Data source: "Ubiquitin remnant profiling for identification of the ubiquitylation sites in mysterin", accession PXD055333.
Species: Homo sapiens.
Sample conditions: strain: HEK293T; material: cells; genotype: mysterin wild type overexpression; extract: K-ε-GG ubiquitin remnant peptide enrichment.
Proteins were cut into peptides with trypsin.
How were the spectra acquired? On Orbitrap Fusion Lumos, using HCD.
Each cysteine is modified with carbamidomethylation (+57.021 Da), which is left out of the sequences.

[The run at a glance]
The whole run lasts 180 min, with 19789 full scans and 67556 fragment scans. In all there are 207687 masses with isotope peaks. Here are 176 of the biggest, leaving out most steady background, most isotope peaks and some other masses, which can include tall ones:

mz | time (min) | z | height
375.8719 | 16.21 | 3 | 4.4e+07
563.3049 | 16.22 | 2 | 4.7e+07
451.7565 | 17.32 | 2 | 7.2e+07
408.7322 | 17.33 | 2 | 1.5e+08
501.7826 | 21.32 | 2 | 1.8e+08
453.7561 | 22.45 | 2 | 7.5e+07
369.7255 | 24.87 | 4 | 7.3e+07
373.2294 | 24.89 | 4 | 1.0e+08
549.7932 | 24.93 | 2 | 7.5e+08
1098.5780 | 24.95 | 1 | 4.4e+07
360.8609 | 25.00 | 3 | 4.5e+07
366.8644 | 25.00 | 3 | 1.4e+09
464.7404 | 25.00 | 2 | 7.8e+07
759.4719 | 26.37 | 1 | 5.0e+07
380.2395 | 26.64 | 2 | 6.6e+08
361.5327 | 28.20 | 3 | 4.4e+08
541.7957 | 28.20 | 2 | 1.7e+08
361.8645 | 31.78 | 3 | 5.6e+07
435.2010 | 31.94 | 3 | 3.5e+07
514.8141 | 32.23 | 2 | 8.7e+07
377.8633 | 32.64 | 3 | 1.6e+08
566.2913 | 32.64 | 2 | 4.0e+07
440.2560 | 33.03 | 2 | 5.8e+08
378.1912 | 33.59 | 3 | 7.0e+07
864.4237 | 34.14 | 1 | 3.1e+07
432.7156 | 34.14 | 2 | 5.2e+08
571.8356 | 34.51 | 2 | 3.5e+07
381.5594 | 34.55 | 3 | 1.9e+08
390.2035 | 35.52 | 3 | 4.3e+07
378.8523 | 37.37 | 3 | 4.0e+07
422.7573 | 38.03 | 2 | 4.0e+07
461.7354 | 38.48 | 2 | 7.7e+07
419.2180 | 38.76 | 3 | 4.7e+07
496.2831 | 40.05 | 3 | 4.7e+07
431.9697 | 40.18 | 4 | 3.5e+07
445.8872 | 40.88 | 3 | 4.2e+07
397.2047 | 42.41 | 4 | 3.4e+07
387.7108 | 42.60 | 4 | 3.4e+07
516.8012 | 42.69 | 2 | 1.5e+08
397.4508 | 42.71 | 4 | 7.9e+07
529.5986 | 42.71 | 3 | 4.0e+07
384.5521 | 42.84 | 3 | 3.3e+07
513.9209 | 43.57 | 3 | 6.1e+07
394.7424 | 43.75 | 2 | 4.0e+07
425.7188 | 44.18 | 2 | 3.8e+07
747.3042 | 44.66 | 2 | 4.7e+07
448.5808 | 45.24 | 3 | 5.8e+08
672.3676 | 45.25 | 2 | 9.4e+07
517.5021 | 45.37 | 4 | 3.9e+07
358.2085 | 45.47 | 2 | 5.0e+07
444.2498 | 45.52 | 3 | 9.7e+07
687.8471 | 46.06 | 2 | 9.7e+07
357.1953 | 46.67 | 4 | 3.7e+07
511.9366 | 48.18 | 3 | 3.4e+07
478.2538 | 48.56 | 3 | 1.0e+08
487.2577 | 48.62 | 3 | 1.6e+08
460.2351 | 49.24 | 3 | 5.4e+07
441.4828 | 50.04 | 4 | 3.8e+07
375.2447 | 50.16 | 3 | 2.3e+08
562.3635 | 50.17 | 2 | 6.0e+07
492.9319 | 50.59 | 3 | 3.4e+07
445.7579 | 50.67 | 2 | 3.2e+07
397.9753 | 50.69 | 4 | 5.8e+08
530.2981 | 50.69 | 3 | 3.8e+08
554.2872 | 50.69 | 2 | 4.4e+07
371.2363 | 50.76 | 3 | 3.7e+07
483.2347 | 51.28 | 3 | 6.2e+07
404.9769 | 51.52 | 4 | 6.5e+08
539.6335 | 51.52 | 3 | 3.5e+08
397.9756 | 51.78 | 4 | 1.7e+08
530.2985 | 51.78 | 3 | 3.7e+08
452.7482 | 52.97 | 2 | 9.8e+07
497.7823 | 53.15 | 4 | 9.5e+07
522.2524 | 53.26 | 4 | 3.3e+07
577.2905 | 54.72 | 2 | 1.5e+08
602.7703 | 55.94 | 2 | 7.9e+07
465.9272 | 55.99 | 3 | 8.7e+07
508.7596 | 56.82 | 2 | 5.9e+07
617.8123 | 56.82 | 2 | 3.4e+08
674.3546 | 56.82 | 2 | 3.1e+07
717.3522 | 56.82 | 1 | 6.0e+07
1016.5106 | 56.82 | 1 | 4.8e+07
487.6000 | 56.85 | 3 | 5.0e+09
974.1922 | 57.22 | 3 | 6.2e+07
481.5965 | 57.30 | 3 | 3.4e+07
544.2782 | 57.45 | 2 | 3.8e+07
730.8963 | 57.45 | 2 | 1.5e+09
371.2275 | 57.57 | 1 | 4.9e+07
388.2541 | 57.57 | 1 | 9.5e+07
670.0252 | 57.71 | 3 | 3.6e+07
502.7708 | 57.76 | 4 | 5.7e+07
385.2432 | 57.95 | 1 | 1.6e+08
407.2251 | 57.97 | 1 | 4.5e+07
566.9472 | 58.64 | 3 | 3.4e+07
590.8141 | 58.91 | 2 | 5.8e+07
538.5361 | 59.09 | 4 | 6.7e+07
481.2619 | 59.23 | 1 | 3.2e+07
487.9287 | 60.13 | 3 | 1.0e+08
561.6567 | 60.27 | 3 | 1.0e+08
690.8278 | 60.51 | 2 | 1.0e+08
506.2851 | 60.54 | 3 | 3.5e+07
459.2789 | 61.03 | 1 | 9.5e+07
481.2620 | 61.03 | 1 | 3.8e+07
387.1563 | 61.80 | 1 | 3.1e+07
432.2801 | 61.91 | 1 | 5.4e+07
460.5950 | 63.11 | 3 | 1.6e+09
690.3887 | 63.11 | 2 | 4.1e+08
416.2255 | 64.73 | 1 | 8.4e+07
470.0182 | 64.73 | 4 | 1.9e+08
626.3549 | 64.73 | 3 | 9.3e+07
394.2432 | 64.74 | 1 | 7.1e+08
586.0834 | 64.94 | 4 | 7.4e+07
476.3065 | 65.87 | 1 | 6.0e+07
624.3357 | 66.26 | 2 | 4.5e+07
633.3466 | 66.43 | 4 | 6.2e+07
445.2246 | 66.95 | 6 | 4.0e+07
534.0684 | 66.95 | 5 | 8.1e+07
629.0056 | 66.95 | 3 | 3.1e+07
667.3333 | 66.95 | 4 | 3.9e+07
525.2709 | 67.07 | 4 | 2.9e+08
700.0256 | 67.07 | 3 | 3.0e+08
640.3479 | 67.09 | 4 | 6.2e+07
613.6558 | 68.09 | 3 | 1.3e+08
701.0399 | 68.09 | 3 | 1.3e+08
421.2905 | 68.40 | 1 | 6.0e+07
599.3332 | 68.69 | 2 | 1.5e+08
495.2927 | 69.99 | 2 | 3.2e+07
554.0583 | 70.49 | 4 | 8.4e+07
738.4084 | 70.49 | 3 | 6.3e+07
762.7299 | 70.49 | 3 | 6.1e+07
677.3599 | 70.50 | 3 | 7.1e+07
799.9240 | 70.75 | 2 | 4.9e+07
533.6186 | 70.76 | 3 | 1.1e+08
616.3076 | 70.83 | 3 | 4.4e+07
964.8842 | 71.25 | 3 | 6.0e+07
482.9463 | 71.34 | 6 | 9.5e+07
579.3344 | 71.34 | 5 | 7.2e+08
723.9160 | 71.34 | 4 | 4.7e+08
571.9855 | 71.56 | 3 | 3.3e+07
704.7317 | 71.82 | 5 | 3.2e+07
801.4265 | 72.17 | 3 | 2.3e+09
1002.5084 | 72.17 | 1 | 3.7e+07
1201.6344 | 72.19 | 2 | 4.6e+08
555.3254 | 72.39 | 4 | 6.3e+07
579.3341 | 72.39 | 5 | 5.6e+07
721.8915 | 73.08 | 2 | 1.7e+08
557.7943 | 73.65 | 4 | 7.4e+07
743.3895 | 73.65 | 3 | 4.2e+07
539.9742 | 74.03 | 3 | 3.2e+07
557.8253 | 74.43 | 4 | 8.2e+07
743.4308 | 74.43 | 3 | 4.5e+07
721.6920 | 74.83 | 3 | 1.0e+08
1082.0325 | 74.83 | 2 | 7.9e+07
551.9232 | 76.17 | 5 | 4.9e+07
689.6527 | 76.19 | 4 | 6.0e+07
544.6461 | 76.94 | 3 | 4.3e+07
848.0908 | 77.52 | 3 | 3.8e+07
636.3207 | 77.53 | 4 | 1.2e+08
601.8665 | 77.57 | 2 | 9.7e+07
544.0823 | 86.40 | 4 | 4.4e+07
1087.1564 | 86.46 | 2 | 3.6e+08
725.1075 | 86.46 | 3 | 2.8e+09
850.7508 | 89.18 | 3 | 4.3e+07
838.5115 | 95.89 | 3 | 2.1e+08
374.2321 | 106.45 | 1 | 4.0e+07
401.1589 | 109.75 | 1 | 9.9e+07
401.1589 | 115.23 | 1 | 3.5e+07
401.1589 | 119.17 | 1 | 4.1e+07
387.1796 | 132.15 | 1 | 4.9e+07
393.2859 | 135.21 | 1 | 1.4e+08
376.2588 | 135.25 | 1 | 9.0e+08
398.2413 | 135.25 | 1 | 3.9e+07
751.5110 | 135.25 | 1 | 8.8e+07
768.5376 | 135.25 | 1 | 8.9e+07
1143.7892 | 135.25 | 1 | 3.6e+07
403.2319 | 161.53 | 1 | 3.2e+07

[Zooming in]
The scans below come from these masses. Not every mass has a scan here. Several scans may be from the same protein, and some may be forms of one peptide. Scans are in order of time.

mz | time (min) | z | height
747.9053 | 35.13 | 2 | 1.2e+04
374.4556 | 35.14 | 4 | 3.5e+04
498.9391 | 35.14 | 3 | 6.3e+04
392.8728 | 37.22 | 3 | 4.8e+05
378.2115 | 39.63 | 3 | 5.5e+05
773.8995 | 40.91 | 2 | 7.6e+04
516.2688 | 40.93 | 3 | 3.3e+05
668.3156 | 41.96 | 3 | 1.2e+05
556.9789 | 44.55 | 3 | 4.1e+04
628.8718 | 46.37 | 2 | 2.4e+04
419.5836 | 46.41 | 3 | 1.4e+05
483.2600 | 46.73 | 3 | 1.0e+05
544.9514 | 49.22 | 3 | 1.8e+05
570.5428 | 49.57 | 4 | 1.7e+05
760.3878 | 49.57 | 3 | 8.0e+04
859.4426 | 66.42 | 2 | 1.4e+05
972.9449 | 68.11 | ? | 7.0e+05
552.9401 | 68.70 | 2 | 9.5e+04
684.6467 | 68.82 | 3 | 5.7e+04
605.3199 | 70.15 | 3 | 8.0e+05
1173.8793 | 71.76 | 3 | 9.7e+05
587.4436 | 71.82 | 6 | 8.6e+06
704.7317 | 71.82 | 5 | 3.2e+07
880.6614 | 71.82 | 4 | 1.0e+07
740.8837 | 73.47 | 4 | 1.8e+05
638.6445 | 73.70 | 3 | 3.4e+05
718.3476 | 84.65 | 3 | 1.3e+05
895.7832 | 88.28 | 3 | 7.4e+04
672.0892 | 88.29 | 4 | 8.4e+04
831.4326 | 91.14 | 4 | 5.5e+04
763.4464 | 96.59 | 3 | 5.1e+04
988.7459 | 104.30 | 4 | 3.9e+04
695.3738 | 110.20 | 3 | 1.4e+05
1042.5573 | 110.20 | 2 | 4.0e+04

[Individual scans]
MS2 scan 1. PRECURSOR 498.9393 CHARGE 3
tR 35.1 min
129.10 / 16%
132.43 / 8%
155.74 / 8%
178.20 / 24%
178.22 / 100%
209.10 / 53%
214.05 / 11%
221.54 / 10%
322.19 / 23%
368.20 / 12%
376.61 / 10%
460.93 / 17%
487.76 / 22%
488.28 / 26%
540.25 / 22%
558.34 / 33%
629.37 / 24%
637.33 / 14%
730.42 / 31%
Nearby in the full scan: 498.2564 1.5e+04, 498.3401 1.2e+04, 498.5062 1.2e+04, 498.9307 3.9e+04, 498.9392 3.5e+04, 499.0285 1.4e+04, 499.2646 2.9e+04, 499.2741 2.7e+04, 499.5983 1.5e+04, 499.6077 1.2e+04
Match: AHIISDQK(+114.04)VQNK
Confidence in the match: 0.90
From: Cullin-4B (CUL4B, Q13620)
Fragment annotation: y4 at 488.28, y5 at 730.42, b2 at 209.10, b3 at 322.19, b6 at 637.33, y1-H2O at 129.10

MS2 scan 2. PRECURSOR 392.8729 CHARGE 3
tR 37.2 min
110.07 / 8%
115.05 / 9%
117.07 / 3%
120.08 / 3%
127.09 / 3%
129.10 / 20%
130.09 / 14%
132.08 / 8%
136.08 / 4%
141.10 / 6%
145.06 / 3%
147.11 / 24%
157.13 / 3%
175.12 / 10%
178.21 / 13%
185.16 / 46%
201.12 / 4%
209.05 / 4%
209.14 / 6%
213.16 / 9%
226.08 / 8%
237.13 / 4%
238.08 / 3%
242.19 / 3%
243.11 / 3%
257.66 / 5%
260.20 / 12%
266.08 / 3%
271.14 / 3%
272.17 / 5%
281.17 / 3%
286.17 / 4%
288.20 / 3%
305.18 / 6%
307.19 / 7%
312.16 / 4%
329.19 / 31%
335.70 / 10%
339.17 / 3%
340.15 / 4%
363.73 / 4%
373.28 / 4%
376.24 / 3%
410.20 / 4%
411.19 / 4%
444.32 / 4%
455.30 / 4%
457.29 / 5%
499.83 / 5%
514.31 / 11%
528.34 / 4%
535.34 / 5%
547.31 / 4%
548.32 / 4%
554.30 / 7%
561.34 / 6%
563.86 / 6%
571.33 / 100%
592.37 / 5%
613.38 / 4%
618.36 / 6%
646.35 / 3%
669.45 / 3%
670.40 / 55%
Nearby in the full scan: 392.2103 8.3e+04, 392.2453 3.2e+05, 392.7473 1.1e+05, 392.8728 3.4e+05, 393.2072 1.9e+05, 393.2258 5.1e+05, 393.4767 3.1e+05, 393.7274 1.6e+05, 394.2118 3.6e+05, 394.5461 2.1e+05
Match: QDIAMAK(+114.04)SAK
Confidence in the match: 0.90
From: Signal recognition particle receptor subunit beta (SRPRB, Q9Y5M8)
Fragment annotation: y1 at 147.11, y3 at 305.18, y4 at 547.31, y5 at 618.36, y1-H2O at 129.10, y1-NH3 at 130.09, y2-NH3 at 201.12, b2-H2O at 226.08, b3-H2O at 339.17, b3-NH3 at 340.15, b4-H2O at 410.20, b4-NH3 at 411.19

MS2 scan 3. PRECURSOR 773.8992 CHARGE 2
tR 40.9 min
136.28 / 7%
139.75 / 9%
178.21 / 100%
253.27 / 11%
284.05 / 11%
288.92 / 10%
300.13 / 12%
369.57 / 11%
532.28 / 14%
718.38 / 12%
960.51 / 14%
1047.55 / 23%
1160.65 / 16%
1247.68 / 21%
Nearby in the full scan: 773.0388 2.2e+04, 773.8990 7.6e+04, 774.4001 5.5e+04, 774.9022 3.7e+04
Match: NNASLSK(+114.04)SVGVSNR
Confidence in the match: 0.90
From: GRB10-interacting GYF protein 2 (GIGYF2, Q6Y7W6)
Fragment annotation: y5 at 532.28, y7 at 718.38, y8 at 960.51, y9 at 1047.55, b3 at 300.13

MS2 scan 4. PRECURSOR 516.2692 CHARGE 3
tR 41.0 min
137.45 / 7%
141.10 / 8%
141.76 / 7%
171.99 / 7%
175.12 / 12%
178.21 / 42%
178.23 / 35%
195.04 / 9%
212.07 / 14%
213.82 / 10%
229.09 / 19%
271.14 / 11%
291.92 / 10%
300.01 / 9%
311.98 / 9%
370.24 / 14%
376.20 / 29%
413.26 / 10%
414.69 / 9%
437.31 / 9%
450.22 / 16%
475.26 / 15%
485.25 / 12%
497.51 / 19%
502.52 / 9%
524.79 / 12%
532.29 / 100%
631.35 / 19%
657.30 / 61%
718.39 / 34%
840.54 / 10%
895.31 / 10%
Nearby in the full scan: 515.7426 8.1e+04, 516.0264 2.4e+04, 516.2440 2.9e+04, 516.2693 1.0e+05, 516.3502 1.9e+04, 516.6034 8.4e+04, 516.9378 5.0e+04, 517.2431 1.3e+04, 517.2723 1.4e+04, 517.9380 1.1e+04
Match: NNASLSK(+114.04)SVGVSNR
Confidence in the match: 0.99
From: GRB10-interacting GYF protein 2 (GIGYF2, Q6Y7W6)
Fragment annotation: y1 at 175.12, y3 at 376.20, y4 at 475.26, y5 at 532.29, y6 at 631.35, y7 at 718.39, b2 at 229.09, b2-NH3 at 212.07, b8-NH3(2+) at 450.22

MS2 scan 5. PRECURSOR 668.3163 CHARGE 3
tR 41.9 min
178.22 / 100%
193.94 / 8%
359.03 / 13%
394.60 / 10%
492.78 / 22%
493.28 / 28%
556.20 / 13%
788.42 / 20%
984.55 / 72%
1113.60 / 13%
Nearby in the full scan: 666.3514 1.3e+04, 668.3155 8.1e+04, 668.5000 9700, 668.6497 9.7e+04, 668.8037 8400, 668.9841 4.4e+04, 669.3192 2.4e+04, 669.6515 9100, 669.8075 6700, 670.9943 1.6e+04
Match: QSGDGQESTEPVENK(+114.04)VGK
Confidence in the match: 0.55
Not ruled out: QSGDGQESTEPVENKVGK(+114.04) 0.05
From: Protein CASC3 (CASC3, O15234), if the peptide is right
Fragment annotation, taking the likeliest candidate: y6 at 788.42, y8 at 984.55, y8(2+) at 492.78, y9 at 1113.60, b6-NH3 at 556.20

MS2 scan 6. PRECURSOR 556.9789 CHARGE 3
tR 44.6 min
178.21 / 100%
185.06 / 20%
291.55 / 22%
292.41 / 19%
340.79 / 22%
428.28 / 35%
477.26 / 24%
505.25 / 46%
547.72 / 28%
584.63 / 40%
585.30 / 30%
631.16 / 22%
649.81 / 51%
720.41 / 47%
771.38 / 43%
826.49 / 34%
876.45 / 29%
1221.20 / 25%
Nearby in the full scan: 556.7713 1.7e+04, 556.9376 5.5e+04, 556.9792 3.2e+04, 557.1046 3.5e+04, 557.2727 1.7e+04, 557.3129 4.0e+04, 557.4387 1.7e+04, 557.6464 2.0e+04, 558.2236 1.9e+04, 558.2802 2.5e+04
Match: TQARPVGVK(+114.04)IPTCK
Confidence in the match: 0.60
From: Activator of 90 kDa heat shock protein ATPase homolog 1 (AHSA1, O95433), if the peptide is right
Fragment annotation: y4 at 505.25, y12(2+) at 720.41

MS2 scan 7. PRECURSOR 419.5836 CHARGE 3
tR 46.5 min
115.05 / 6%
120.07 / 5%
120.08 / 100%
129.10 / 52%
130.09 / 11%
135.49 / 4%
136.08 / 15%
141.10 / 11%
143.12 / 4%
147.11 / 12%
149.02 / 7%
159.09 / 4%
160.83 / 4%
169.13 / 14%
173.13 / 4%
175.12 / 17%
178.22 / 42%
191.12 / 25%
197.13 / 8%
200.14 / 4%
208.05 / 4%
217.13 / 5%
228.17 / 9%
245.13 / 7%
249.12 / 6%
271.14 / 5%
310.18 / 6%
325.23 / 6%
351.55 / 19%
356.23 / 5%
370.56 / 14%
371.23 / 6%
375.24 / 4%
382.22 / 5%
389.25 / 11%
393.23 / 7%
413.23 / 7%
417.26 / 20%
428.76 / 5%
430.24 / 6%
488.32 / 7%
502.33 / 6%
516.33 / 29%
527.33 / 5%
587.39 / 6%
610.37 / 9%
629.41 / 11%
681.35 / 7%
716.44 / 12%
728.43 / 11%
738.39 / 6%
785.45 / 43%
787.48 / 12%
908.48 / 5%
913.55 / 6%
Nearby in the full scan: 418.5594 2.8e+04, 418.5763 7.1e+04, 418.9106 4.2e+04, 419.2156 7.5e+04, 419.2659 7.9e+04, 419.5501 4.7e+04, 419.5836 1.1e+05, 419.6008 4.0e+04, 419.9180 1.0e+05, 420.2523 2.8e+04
Match: FPVKPADLK(+114.04)K
Confidence in the match: 0.99
From: Cullin-4B (CUL4B, Q13620)
Fragment annotation: y1 at 147.11, y2 at 389.25, y3 at 502.33, y6 at 785.45, y6(2+) at 393.23, y7 at 913.55, y9(3+) at 370.56, b2 at 245.13, y1-H2O at 129.10, y1-NH3 at 130.09, b7-NH3 at 738.39, a2 at 217.13, immonium F at 120.08

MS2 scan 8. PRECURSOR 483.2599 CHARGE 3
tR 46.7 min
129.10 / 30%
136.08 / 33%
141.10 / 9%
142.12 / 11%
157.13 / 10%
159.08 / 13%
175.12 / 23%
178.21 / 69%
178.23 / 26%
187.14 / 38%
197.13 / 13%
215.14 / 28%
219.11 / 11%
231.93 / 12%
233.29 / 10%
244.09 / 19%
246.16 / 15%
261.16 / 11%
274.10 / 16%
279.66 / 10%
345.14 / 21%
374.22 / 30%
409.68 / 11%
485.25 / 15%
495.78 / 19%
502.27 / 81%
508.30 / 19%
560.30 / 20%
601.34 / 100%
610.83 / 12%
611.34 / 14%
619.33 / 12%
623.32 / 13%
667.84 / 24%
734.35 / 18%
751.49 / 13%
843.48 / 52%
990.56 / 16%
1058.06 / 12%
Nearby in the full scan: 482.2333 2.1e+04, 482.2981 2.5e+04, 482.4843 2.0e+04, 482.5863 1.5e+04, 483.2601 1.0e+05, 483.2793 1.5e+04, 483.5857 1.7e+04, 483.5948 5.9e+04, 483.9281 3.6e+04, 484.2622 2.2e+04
Match: ITGDAFK(+114.04)VQQAR
Confidence in the match: 0.99
From: Far upstream element-binding protein 3 (FUBP3, Q96I24)
Fragment annotation: y1 at 175.12, y2 at 246.16, y3 at 374.22, y4 at 502.27, y5 at 601.34, y6 at 843.48, y7(2+) at 495.78, y11(2+) at 667.84, b2 at 215.14, b2-H2O at 197.13, a2 at 187.14, internal-TG at 159.08, internal-AF at 219.11, internal-GDA at 244.09, internal-TGD at 274.10, internal-TGDA at 345.14

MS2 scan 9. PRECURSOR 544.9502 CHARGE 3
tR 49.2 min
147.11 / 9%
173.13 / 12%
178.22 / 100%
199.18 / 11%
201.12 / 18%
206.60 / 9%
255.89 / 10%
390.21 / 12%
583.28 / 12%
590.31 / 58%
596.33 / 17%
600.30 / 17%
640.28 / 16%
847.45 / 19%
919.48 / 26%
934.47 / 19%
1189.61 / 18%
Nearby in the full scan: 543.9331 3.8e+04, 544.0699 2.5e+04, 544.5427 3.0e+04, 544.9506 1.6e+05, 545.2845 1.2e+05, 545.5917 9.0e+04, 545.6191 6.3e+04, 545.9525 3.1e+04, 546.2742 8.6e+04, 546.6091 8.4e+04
Match: LSGWGNVSK(+114.04)PSGTTK
Confidence in the match: 0.90
From: GRB10-interacting GYF protein 2 (GIGYF2, Q6Y7W6)
Fragment annotation: y1 at 147.11, y6 at 590.31, y8 at 919.48, y11 at 1189.61, b2 at 201.12, a2 at 173.13

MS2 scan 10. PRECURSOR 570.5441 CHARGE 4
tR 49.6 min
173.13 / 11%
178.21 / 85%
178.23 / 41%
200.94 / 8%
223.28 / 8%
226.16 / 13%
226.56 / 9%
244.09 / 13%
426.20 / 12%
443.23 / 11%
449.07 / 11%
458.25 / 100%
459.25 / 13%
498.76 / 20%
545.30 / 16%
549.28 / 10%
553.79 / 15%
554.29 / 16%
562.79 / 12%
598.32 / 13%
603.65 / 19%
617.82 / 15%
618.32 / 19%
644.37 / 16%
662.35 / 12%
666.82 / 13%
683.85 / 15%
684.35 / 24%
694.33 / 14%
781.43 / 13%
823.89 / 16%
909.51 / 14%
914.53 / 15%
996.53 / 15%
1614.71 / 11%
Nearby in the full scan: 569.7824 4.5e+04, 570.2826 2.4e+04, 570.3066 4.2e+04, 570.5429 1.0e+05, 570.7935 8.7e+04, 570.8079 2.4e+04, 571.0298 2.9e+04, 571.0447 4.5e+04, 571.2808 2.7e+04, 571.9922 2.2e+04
Match: GGENIK(+114.04)SINQQSGAHVELQR
Confidence in the match: 0.90
From: Far upstream element-binding protein 3 (FUBP3, Q96I24)
Fragment annotation: y4 at 545.30, y5 at 644.37, y6 at 781.43, y9 at 996.53, y9(2+) at 498.76, y10(2+) at 562.79, y12(2+) at 683.85, y15(3+) at 603.65, b3 at 244.09, y10-H2O(2+) at 553.79, y10-NH3(2+) at 554.29, y11-H2O(2+) at 617.82, y11-NH3(2+) at 618.32, y12(2+) isotope at 684.35

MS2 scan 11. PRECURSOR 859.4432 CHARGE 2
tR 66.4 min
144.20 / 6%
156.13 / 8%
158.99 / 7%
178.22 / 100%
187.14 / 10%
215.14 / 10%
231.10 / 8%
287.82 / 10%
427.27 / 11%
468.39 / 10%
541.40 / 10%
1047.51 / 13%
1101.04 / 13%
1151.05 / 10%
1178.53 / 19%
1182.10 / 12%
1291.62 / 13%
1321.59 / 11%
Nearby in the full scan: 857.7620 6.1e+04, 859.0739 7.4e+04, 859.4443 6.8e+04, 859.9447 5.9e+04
Match: IAK(+114.04)LMADVVEEETR
Confidence in the match: 0.60
From: mRNA-decapping enzyme 1A (DCP1A, Q9NPI6), if the peptide is right
Fragment annotation: y9 at 1047.51, y10 at 1178.53, y11 at 1291.62, b3 at 427.27

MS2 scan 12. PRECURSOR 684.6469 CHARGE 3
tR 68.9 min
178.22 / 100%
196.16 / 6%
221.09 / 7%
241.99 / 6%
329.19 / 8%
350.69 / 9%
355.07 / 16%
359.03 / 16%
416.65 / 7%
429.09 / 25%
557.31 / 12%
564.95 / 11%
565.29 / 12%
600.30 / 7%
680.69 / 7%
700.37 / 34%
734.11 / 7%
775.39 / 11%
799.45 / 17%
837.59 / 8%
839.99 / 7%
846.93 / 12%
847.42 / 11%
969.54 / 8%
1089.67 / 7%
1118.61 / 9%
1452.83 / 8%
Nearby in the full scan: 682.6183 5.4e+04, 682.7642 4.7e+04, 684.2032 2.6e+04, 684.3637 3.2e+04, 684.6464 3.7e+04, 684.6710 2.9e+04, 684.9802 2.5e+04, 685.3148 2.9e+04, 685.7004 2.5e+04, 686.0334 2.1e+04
Match: NSNM(+15.99)GFWDDAVK(+114.04)EVGPR
Confidence in the match: 0.90
From: GRB10-interacting GYF protein 2 (GIGYF2, Q6Y7W6)
Fragment annotation: y3 at 329.19, y5 at 557.31, y6 at 799.45, y8 at 969.54, y10(2+) at 600.30

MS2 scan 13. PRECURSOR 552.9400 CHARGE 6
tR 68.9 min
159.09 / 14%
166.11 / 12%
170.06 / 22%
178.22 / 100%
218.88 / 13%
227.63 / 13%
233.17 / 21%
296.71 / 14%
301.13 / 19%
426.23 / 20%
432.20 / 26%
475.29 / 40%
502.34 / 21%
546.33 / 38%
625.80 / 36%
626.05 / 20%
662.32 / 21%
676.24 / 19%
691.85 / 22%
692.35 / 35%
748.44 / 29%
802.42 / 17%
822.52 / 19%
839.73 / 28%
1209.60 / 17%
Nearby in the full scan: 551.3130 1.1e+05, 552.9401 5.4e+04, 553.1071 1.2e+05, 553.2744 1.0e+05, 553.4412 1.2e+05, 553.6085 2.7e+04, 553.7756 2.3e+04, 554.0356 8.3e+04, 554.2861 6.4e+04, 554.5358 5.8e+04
Match: no reliable match

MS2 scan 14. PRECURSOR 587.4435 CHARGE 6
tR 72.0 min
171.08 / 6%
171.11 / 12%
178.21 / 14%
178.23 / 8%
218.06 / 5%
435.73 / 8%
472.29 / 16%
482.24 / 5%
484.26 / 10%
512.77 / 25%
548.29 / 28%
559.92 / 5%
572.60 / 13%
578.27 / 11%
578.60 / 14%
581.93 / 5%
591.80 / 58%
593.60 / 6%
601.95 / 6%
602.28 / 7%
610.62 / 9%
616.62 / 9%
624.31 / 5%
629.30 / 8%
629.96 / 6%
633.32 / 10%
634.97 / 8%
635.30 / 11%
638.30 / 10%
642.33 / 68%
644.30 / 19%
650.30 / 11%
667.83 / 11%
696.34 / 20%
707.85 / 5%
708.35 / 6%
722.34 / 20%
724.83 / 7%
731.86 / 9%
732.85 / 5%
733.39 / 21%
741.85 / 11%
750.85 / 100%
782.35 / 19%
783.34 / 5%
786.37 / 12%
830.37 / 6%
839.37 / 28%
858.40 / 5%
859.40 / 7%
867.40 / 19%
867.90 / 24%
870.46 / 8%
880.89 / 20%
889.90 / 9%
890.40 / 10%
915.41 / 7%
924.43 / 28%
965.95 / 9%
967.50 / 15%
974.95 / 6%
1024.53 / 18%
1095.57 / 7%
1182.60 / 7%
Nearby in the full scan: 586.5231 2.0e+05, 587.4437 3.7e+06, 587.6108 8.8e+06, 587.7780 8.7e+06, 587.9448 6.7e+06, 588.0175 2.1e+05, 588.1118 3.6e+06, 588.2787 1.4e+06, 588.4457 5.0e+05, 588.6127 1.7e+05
Match: GLTEGLHGFHVHEFGDNTAGCTSAGPHFNPLSR
Confidence in the match: 0.90
From: Superoxide dismutase [Cu-Zn] (SOD1, P00441)
Fragment annotation: y4 at 472.29, y6 at 733.39, y7 at 870.46, y7(2+) at 435.73, y8 at 967.50, y8(2+) at 484.26, y9 at 1024.53, y9(2+) at 512.77, y10 at 1095.57, y10(2+) at 548.29, y11 at 1182.60, y11(2+) at 591.80, y12(2+) at 642.33, y13(2+) at 722.34, y14(2+) at 750.85, y15(2+) at 786.37, b2 at 171.11, b13(2+) at 707.85, b16(2+) at 867.40, b16(3+) at 578.60, b17(2+) at 924.43, b17(3+) at 616.62, b18(2+) at 974.95, b18(3+) at 650.30, y12-H2O(2+) at 633.32, y14-H2O(2+) at 741.85, b16-H2O(2+) at 858.40, b17-H2O(2+) at 915.41, b18-H2O(2+) at 965.95, internal-GC at 218.06, b13(2+) isotope at 708.35, b16(2+) isotope at 867.90

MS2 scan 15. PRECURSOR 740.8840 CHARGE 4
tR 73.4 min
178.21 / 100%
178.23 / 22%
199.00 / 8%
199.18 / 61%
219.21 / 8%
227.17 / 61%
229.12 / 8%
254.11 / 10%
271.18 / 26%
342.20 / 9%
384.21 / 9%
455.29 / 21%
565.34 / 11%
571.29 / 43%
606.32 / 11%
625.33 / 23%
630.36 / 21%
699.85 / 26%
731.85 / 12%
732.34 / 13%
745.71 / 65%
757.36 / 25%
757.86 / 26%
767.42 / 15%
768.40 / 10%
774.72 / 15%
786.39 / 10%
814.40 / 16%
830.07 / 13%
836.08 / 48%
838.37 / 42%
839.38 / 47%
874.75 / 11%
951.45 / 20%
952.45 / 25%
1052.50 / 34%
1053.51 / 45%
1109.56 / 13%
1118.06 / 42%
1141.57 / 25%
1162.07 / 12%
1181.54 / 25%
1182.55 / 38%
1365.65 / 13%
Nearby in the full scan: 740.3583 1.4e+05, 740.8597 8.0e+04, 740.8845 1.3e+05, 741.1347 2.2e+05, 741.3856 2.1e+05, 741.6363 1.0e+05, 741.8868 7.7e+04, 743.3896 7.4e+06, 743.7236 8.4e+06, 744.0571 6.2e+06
Match: LLLDPSSPPTK(+114.04)ALN(+0.98)GAEPNYHSLPSAR
Confidence in the match: 0.85
From: Ragulator complex protein LAMTOR1 (LAMTOR1, Q6IAA8)
Fragment annotation: y6 at 630.36, y7 at 767.42, y7(2+) at 384.21, y10 at 1141.57, y10(2+) at 571.29, y13(2+) at 699.85, y14(2+) at 757.36, y20(2+) at 1118.06, y20(3+) at 745.71, y21(3+) at 774.72, y23(3+) at 836.08, b2 at 227.17, b4 at 455.29, y20-NH3(2+) at 1109.56, a2 at 199.18, internal-LD at 229.12, internal-LLD at 342.20, y14(2+) isotope at 757.86

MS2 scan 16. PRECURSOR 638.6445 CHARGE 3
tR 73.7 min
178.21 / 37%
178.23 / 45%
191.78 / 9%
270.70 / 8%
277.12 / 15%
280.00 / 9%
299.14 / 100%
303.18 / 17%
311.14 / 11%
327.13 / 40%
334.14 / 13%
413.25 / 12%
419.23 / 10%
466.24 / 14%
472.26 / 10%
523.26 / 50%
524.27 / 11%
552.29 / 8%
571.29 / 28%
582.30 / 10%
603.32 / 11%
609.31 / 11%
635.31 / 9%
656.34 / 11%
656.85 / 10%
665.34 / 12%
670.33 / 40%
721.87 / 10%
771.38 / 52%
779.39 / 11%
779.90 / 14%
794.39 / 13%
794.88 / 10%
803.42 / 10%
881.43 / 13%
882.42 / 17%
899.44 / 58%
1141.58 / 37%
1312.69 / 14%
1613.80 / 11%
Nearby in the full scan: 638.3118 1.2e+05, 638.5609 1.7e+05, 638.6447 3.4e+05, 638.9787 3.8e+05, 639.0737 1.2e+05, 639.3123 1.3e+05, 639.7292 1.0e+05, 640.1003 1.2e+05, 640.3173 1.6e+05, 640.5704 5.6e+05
Match: YYFEGIK(+114.04)QTFGYGAR
Confidence in the match: 0.99
From: Activator of 90 kDa heat shock protein ATPase homolog 1 (AHSA1, O95433)
Fragment annotation: y3 at 303.18, y4 at 466.24, y5 at 523.26, y6 at 670.33, y7 at 771.38, y8 at 899.44, y9 at 1141.58, y9(2+) at 571.29, y13(2+) at 794.39, b2 at 327.13, y8-H2O at 881.43, a2 at 299.14, internal-FE at 277.12, internal-YF at 311.14, internal-FEG at 334.14, internal-GIK(+114.04) at 413.25

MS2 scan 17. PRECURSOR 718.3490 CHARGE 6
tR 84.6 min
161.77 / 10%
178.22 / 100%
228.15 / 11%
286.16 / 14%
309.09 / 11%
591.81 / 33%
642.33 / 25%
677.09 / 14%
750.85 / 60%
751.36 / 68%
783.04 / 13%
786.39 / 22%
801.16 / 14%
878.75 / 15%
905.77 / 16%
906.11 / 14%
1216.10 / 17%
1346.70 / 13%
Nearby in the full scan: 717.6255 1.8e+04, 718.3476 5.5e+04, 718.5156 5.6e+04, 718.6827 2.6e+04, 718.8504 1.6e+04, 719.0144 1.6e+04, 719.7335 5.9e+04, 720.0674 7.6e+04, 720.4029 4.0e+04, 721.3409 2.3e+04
Match: VWGSIK(+114.04)GLTEGLHGFHVHEFGDNTAGCTSAGPHFNPLSR with an M+1 precursor
Confidence in the match: 0.60
From: Superoxide dismutase [Cu-Zn] (SOD1, P00441), if the peptide is right
Fragment annotation: y11(2+) at 591.81, y12(2+) at 642.33, y14(2+) at 750.85, y15(2+) at 786.39, b2 at 286.16, y14(2+) isotope at 751.36

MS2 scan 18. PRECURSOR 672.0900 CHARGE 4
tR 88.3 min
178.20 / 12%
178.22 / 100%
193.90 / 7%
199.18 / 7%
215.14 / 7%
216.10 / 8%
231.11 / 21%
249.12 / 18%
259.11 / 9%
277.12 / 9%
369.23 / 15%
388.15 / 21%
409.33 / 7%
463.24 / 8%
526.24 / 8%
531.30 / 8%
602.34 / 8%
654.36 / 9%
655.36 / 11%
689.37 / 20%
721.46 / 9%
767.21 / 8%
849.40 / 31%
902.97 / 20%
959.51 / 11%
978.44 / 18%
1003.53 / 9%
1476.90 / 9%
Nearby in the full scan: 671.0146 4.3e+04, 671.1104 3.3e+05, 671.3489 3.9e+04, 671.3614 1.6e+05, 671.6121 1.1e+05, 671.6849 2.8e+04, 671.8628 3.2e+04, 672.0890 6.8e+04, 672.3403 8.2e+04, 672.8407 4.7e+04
Match: EFEFSQLPLKVEFLECSAK(+114.04)GGR
Confidence in the match: 0.90
From: Signal recognition particle receptor subunit beta (SRPRB, Q9Y5M8)
Fragment annotation: y4 at 531.30, y5 at 602.34, y6 at 689.37, y7 at 849.40, y15(2+) at 902.97, y16(2+) at 959.51, b2 at 277.12, b8 at 978.44, b2-H2O at 259.11, b3-H2O at 388.15, a2 at 249.12, internal-SQ at 216.10

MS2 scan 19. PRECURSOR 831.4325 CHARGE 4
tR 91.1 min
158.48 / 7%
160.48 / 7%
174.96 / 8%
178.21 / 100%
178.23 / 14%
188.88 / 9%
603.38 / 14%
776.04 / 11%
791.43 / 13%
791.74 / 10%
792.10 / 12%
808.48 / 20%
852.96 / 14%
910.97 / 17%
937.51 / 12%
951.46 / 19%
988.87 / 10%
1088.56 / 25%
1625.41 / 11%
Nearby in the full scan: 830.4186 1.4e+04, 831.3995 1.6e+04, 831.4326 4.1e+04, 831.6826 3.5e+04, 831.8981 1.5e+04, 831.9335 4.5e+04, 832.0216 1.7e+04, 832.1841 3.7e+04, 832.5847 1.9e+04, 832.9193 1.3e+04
Match: LNMHNLVEPVNK(+114.04)DLEFQLHEPFLLYR
Confidence in the match: 0.60
From: mRNA-decapping enzyme 1A (DCP1A, Q9NPI6), if the peptide is right
Fragment annotation: y6 at 808.48, y7 at 937.51, y13(2+) at 852.96, y16(2+) at 1088.56, y18(3+) at 791.43, b8 at 951.46

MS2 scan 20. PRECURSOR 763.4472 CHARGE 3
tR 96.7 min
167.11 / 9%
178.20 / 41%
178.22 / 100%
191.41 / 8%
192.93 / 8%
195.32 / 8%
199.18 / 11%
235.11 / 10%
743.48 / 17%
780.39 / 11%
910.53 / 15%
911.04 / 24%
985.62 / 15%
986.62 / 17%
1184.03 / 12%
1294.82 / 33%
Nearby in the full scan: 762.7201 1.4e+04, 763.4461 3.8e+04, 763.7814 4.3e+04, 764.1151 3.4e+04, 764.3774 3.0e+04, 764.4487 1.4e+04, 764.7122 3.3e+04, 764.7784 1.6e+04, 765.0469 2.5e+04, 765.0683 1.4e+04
Match: LLNQPNQWPLVK(+114.04)ATIGLIR
Confidence in the match: 0.60
From: Junction plakoglobin (JUP, P14923), if the peptide is right
Fragment annotation: y7 at 743.48, y8 at 985.62, y11 at 1294.82, y15(2+) at 910.53, a2 at 199.18, y8 isotope at 986.62

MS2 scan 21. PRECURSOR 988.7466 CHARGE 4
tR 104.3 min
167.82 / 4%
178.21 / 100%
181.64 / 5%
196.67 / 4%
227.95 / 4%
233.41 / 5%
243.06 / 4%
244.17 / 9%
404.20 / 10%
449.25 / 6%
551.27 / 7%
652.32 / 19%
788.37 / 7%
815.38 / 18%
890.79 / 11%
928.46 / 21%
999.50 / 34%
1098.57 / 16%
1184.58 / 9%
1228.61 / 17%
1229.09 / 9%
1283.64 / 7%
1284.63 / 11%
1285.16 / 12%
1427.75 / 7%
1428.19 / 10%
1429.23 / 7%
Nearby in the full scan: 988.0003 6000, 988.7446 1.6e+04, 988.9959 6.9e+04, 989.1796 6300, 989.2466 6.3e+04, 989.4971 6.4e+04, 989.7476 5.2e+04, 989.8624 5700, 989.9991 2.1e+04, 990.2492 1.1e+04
Match: AGQEMSLAALK(+114.04)QHDPYITSIADLTGQVALYTFCPK
Confidence in the match: 0.90
From: mRNA-decapping enzyme 1A (DCP1A, Q9NPI6)
Fragment annotation: y2 at 244.17, y3 at 404.20, y4 at 551.27, y5 at 652.32, y6 at 815.38, y7 at 928.46, y8 at 999.50, y9 at 1098.57, y11 at 1283.64, b8 at 788.37, b23(2+) at 1284.63, y22-NH3(2+) at 1228.61

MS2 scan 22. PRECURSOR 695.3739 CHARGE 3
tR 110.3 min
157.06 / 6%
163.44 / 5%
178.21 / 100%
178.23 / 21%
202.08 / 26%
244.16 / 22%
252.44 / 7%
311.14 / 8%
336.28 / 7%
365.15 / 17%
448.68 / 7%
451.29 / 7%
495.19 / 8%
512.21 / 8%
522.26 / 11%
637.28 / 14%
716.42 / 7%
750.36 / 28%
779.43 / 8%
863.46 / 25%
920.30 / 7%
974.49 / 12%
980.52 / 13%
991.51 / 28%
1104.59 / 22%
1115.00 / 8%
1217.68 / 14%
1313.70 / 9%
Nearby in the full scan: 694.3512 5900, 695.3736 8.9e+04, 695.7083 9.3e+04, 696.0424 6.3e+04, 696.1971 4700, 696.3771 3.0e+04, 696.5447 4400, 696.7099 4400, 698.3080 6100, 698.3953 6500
Match: SNYFLK(+114.04)IIQLLDDYPK
Confidence in the match: 0.99
From: Large ribosomal subunit protein uL10 (RPLP0, P05388) (or a close relative)
Fragment annotation: y2 at 244.16, y4 at 522.26, y5 at 637.28, y6 at 750.36, y7 at 863.46, y8 at 991.51, y9 at 1104.59, y10 at 1217.68, b2 at 202.08, b3 at 365.15, b4 at 512.21, b7 at 980.52, y8-NH3 at 974.49, b4-NH3 at 495.19

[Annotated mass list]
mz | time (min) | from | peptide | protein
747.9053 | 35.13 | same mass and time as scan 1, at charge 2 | AHIISDQK(+114.04)VQNK | CUL4B
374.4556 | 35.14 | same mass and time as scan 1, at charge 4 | AHIISDQK(+114.04)VQNK | CUL4B
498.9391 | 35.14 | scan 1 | AHIISDQK(+114.04)VQNK | CUL4B
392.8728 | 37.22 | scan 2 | QDIAMAK(+114.04)SAK | SRPRB
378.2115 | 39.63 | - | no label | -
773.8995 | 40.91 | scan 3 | NNASLSK(+114.04)SVGVSNR | GIGYF2
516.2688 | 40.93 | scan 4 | NNASLSK(+114.04)SVGVSNR | GIGYF2
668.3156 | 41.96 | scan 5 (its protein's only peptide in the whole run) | QSGDGQESTEPVENK(+114.04)VGK (uncertain) | CASC3, if the peptide is right (rests on one peptide)
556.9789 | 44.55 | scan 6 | TQARPVGVK(+114.04)IPTCK (uncertain) | AHSA1, if the peptide is right
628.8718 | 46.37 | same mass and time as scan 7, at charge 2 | FPVKPADLK(+114.04)K | CUL4B
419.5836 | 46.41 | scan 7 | FPVKPADLK(+114.04)K | CUL4B
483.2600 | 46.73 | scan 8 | ITGDAFK(+114.04)VQQAR | FUBP3
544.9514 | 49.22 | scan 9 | LSGWGNVSK(+114.04)PSGTTK | GIGYF2
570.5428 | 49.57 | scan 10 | GGENIK(+114.04)SINQQSGAHVELQR | FUBP3
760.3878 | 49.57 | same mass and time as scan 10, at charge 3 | GGENIK(+114.04)SINQQSGAHVELQR | FUBP3
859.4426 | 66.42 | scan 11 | IAK(+114.04)LMADVVEEETR (uncertain) | DCP1A, if the peptide is right
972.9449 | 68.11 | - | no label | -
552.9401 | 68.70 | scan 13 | no label | -
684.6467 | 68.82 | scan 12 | NSNM(+15.99)GFWDDAVK(+114.04)EVGPR | GIGYF2
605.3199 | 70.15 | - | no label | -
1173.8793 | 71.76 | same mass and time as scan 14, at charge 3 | GLTEGLHGFHVHEFGDNTAGCTSAGPHFNPLSR | SOD1
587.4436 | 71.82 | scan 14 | GLTEGLHGFHVHEFGDNTAGCTSAGPHFNPLSR | SOD1
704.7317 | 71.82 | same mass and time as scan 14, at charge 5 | GLTEGLHGFHVHEFGDNTAGCTSAGPHFNPLSR | SOD1
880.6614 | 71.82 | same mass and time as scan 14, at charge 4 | GLTEGLHGFHVHEFGDNTAGCTSAGPHFNPLSR | SOD1
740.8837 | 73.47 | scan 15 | LLLDPSSPPTK(+114.04)ALN(+0.98)GAEPNYHSLPSAR | LAMTOR1
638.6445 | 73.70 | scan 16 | YYFEGIK(+114.04)QTFGYGAR | AHSA1
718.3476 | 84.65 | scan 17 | VWGSIK(+114.04)GLTEGLHGFHVHEFGDNTAGCTSAGPHFNPLSR with an M+1 precursor (uncertain) | SOD1, if the peptide is right
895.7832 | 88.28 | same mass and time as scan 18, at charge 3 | EFEFSQLPLKVEFLECSAK(+114.04)GGR | SRPRB
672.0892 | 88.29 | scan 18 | EFEFSQLPLKVEFLECSAK(+114.04)GGR | SRPRB
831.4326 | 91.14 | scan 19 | LNMHNLVEPVNK(+114.04)DLEFQLHEPFLLYR (uncertain) | DCP1A, if the peptide is right
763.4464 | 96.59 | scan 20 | LLNQPNQWPLVK(+114.04)ATIGLIR (uncertain) | JUP, if the peptide is right
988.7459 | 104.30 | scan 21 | AGQEMSLAALK(+114.04)QHDPYITSIADLTGQVALYTFCPK | DCP1A
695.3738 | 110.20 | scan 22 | SNYFLK(+114.04)IIQLLDDYPK | RPLP0 (or a close relative)
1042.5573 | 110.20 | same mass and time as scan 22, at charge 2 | SNYFLK(+114.04)IIQLLDDYPK | RPLP0 (or a close relative)

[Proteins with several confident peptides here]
- Scans 1 and 7: 2 peptides of Cullin-4B (CUL4B, Q13620). These scans cover residues 334-345 and 879-888 of its 913 residues.
- Scans 2 and 18: 2 peptides of Signal recognition particle receptor subunit beta (SRPRB, Q9Y5M8). These scans cover residues 182-191 and 231-252 of its 271 residues.
- Scans 3, 4, 9 and 12: 3 peptides of GRB10-interacting GYF protein 2 (GIGYF2, Q6Y7W6). These scans cover residues 986-1000, 1073-1089 and 1097-1110 of its 1299 residues.
- Scans 8 and 10: 2 peptides of Far upstream element-binding protein 3 (FUBP3, Q96I24). These scans cover residues 214-225 and 373-392 of its 572 residues.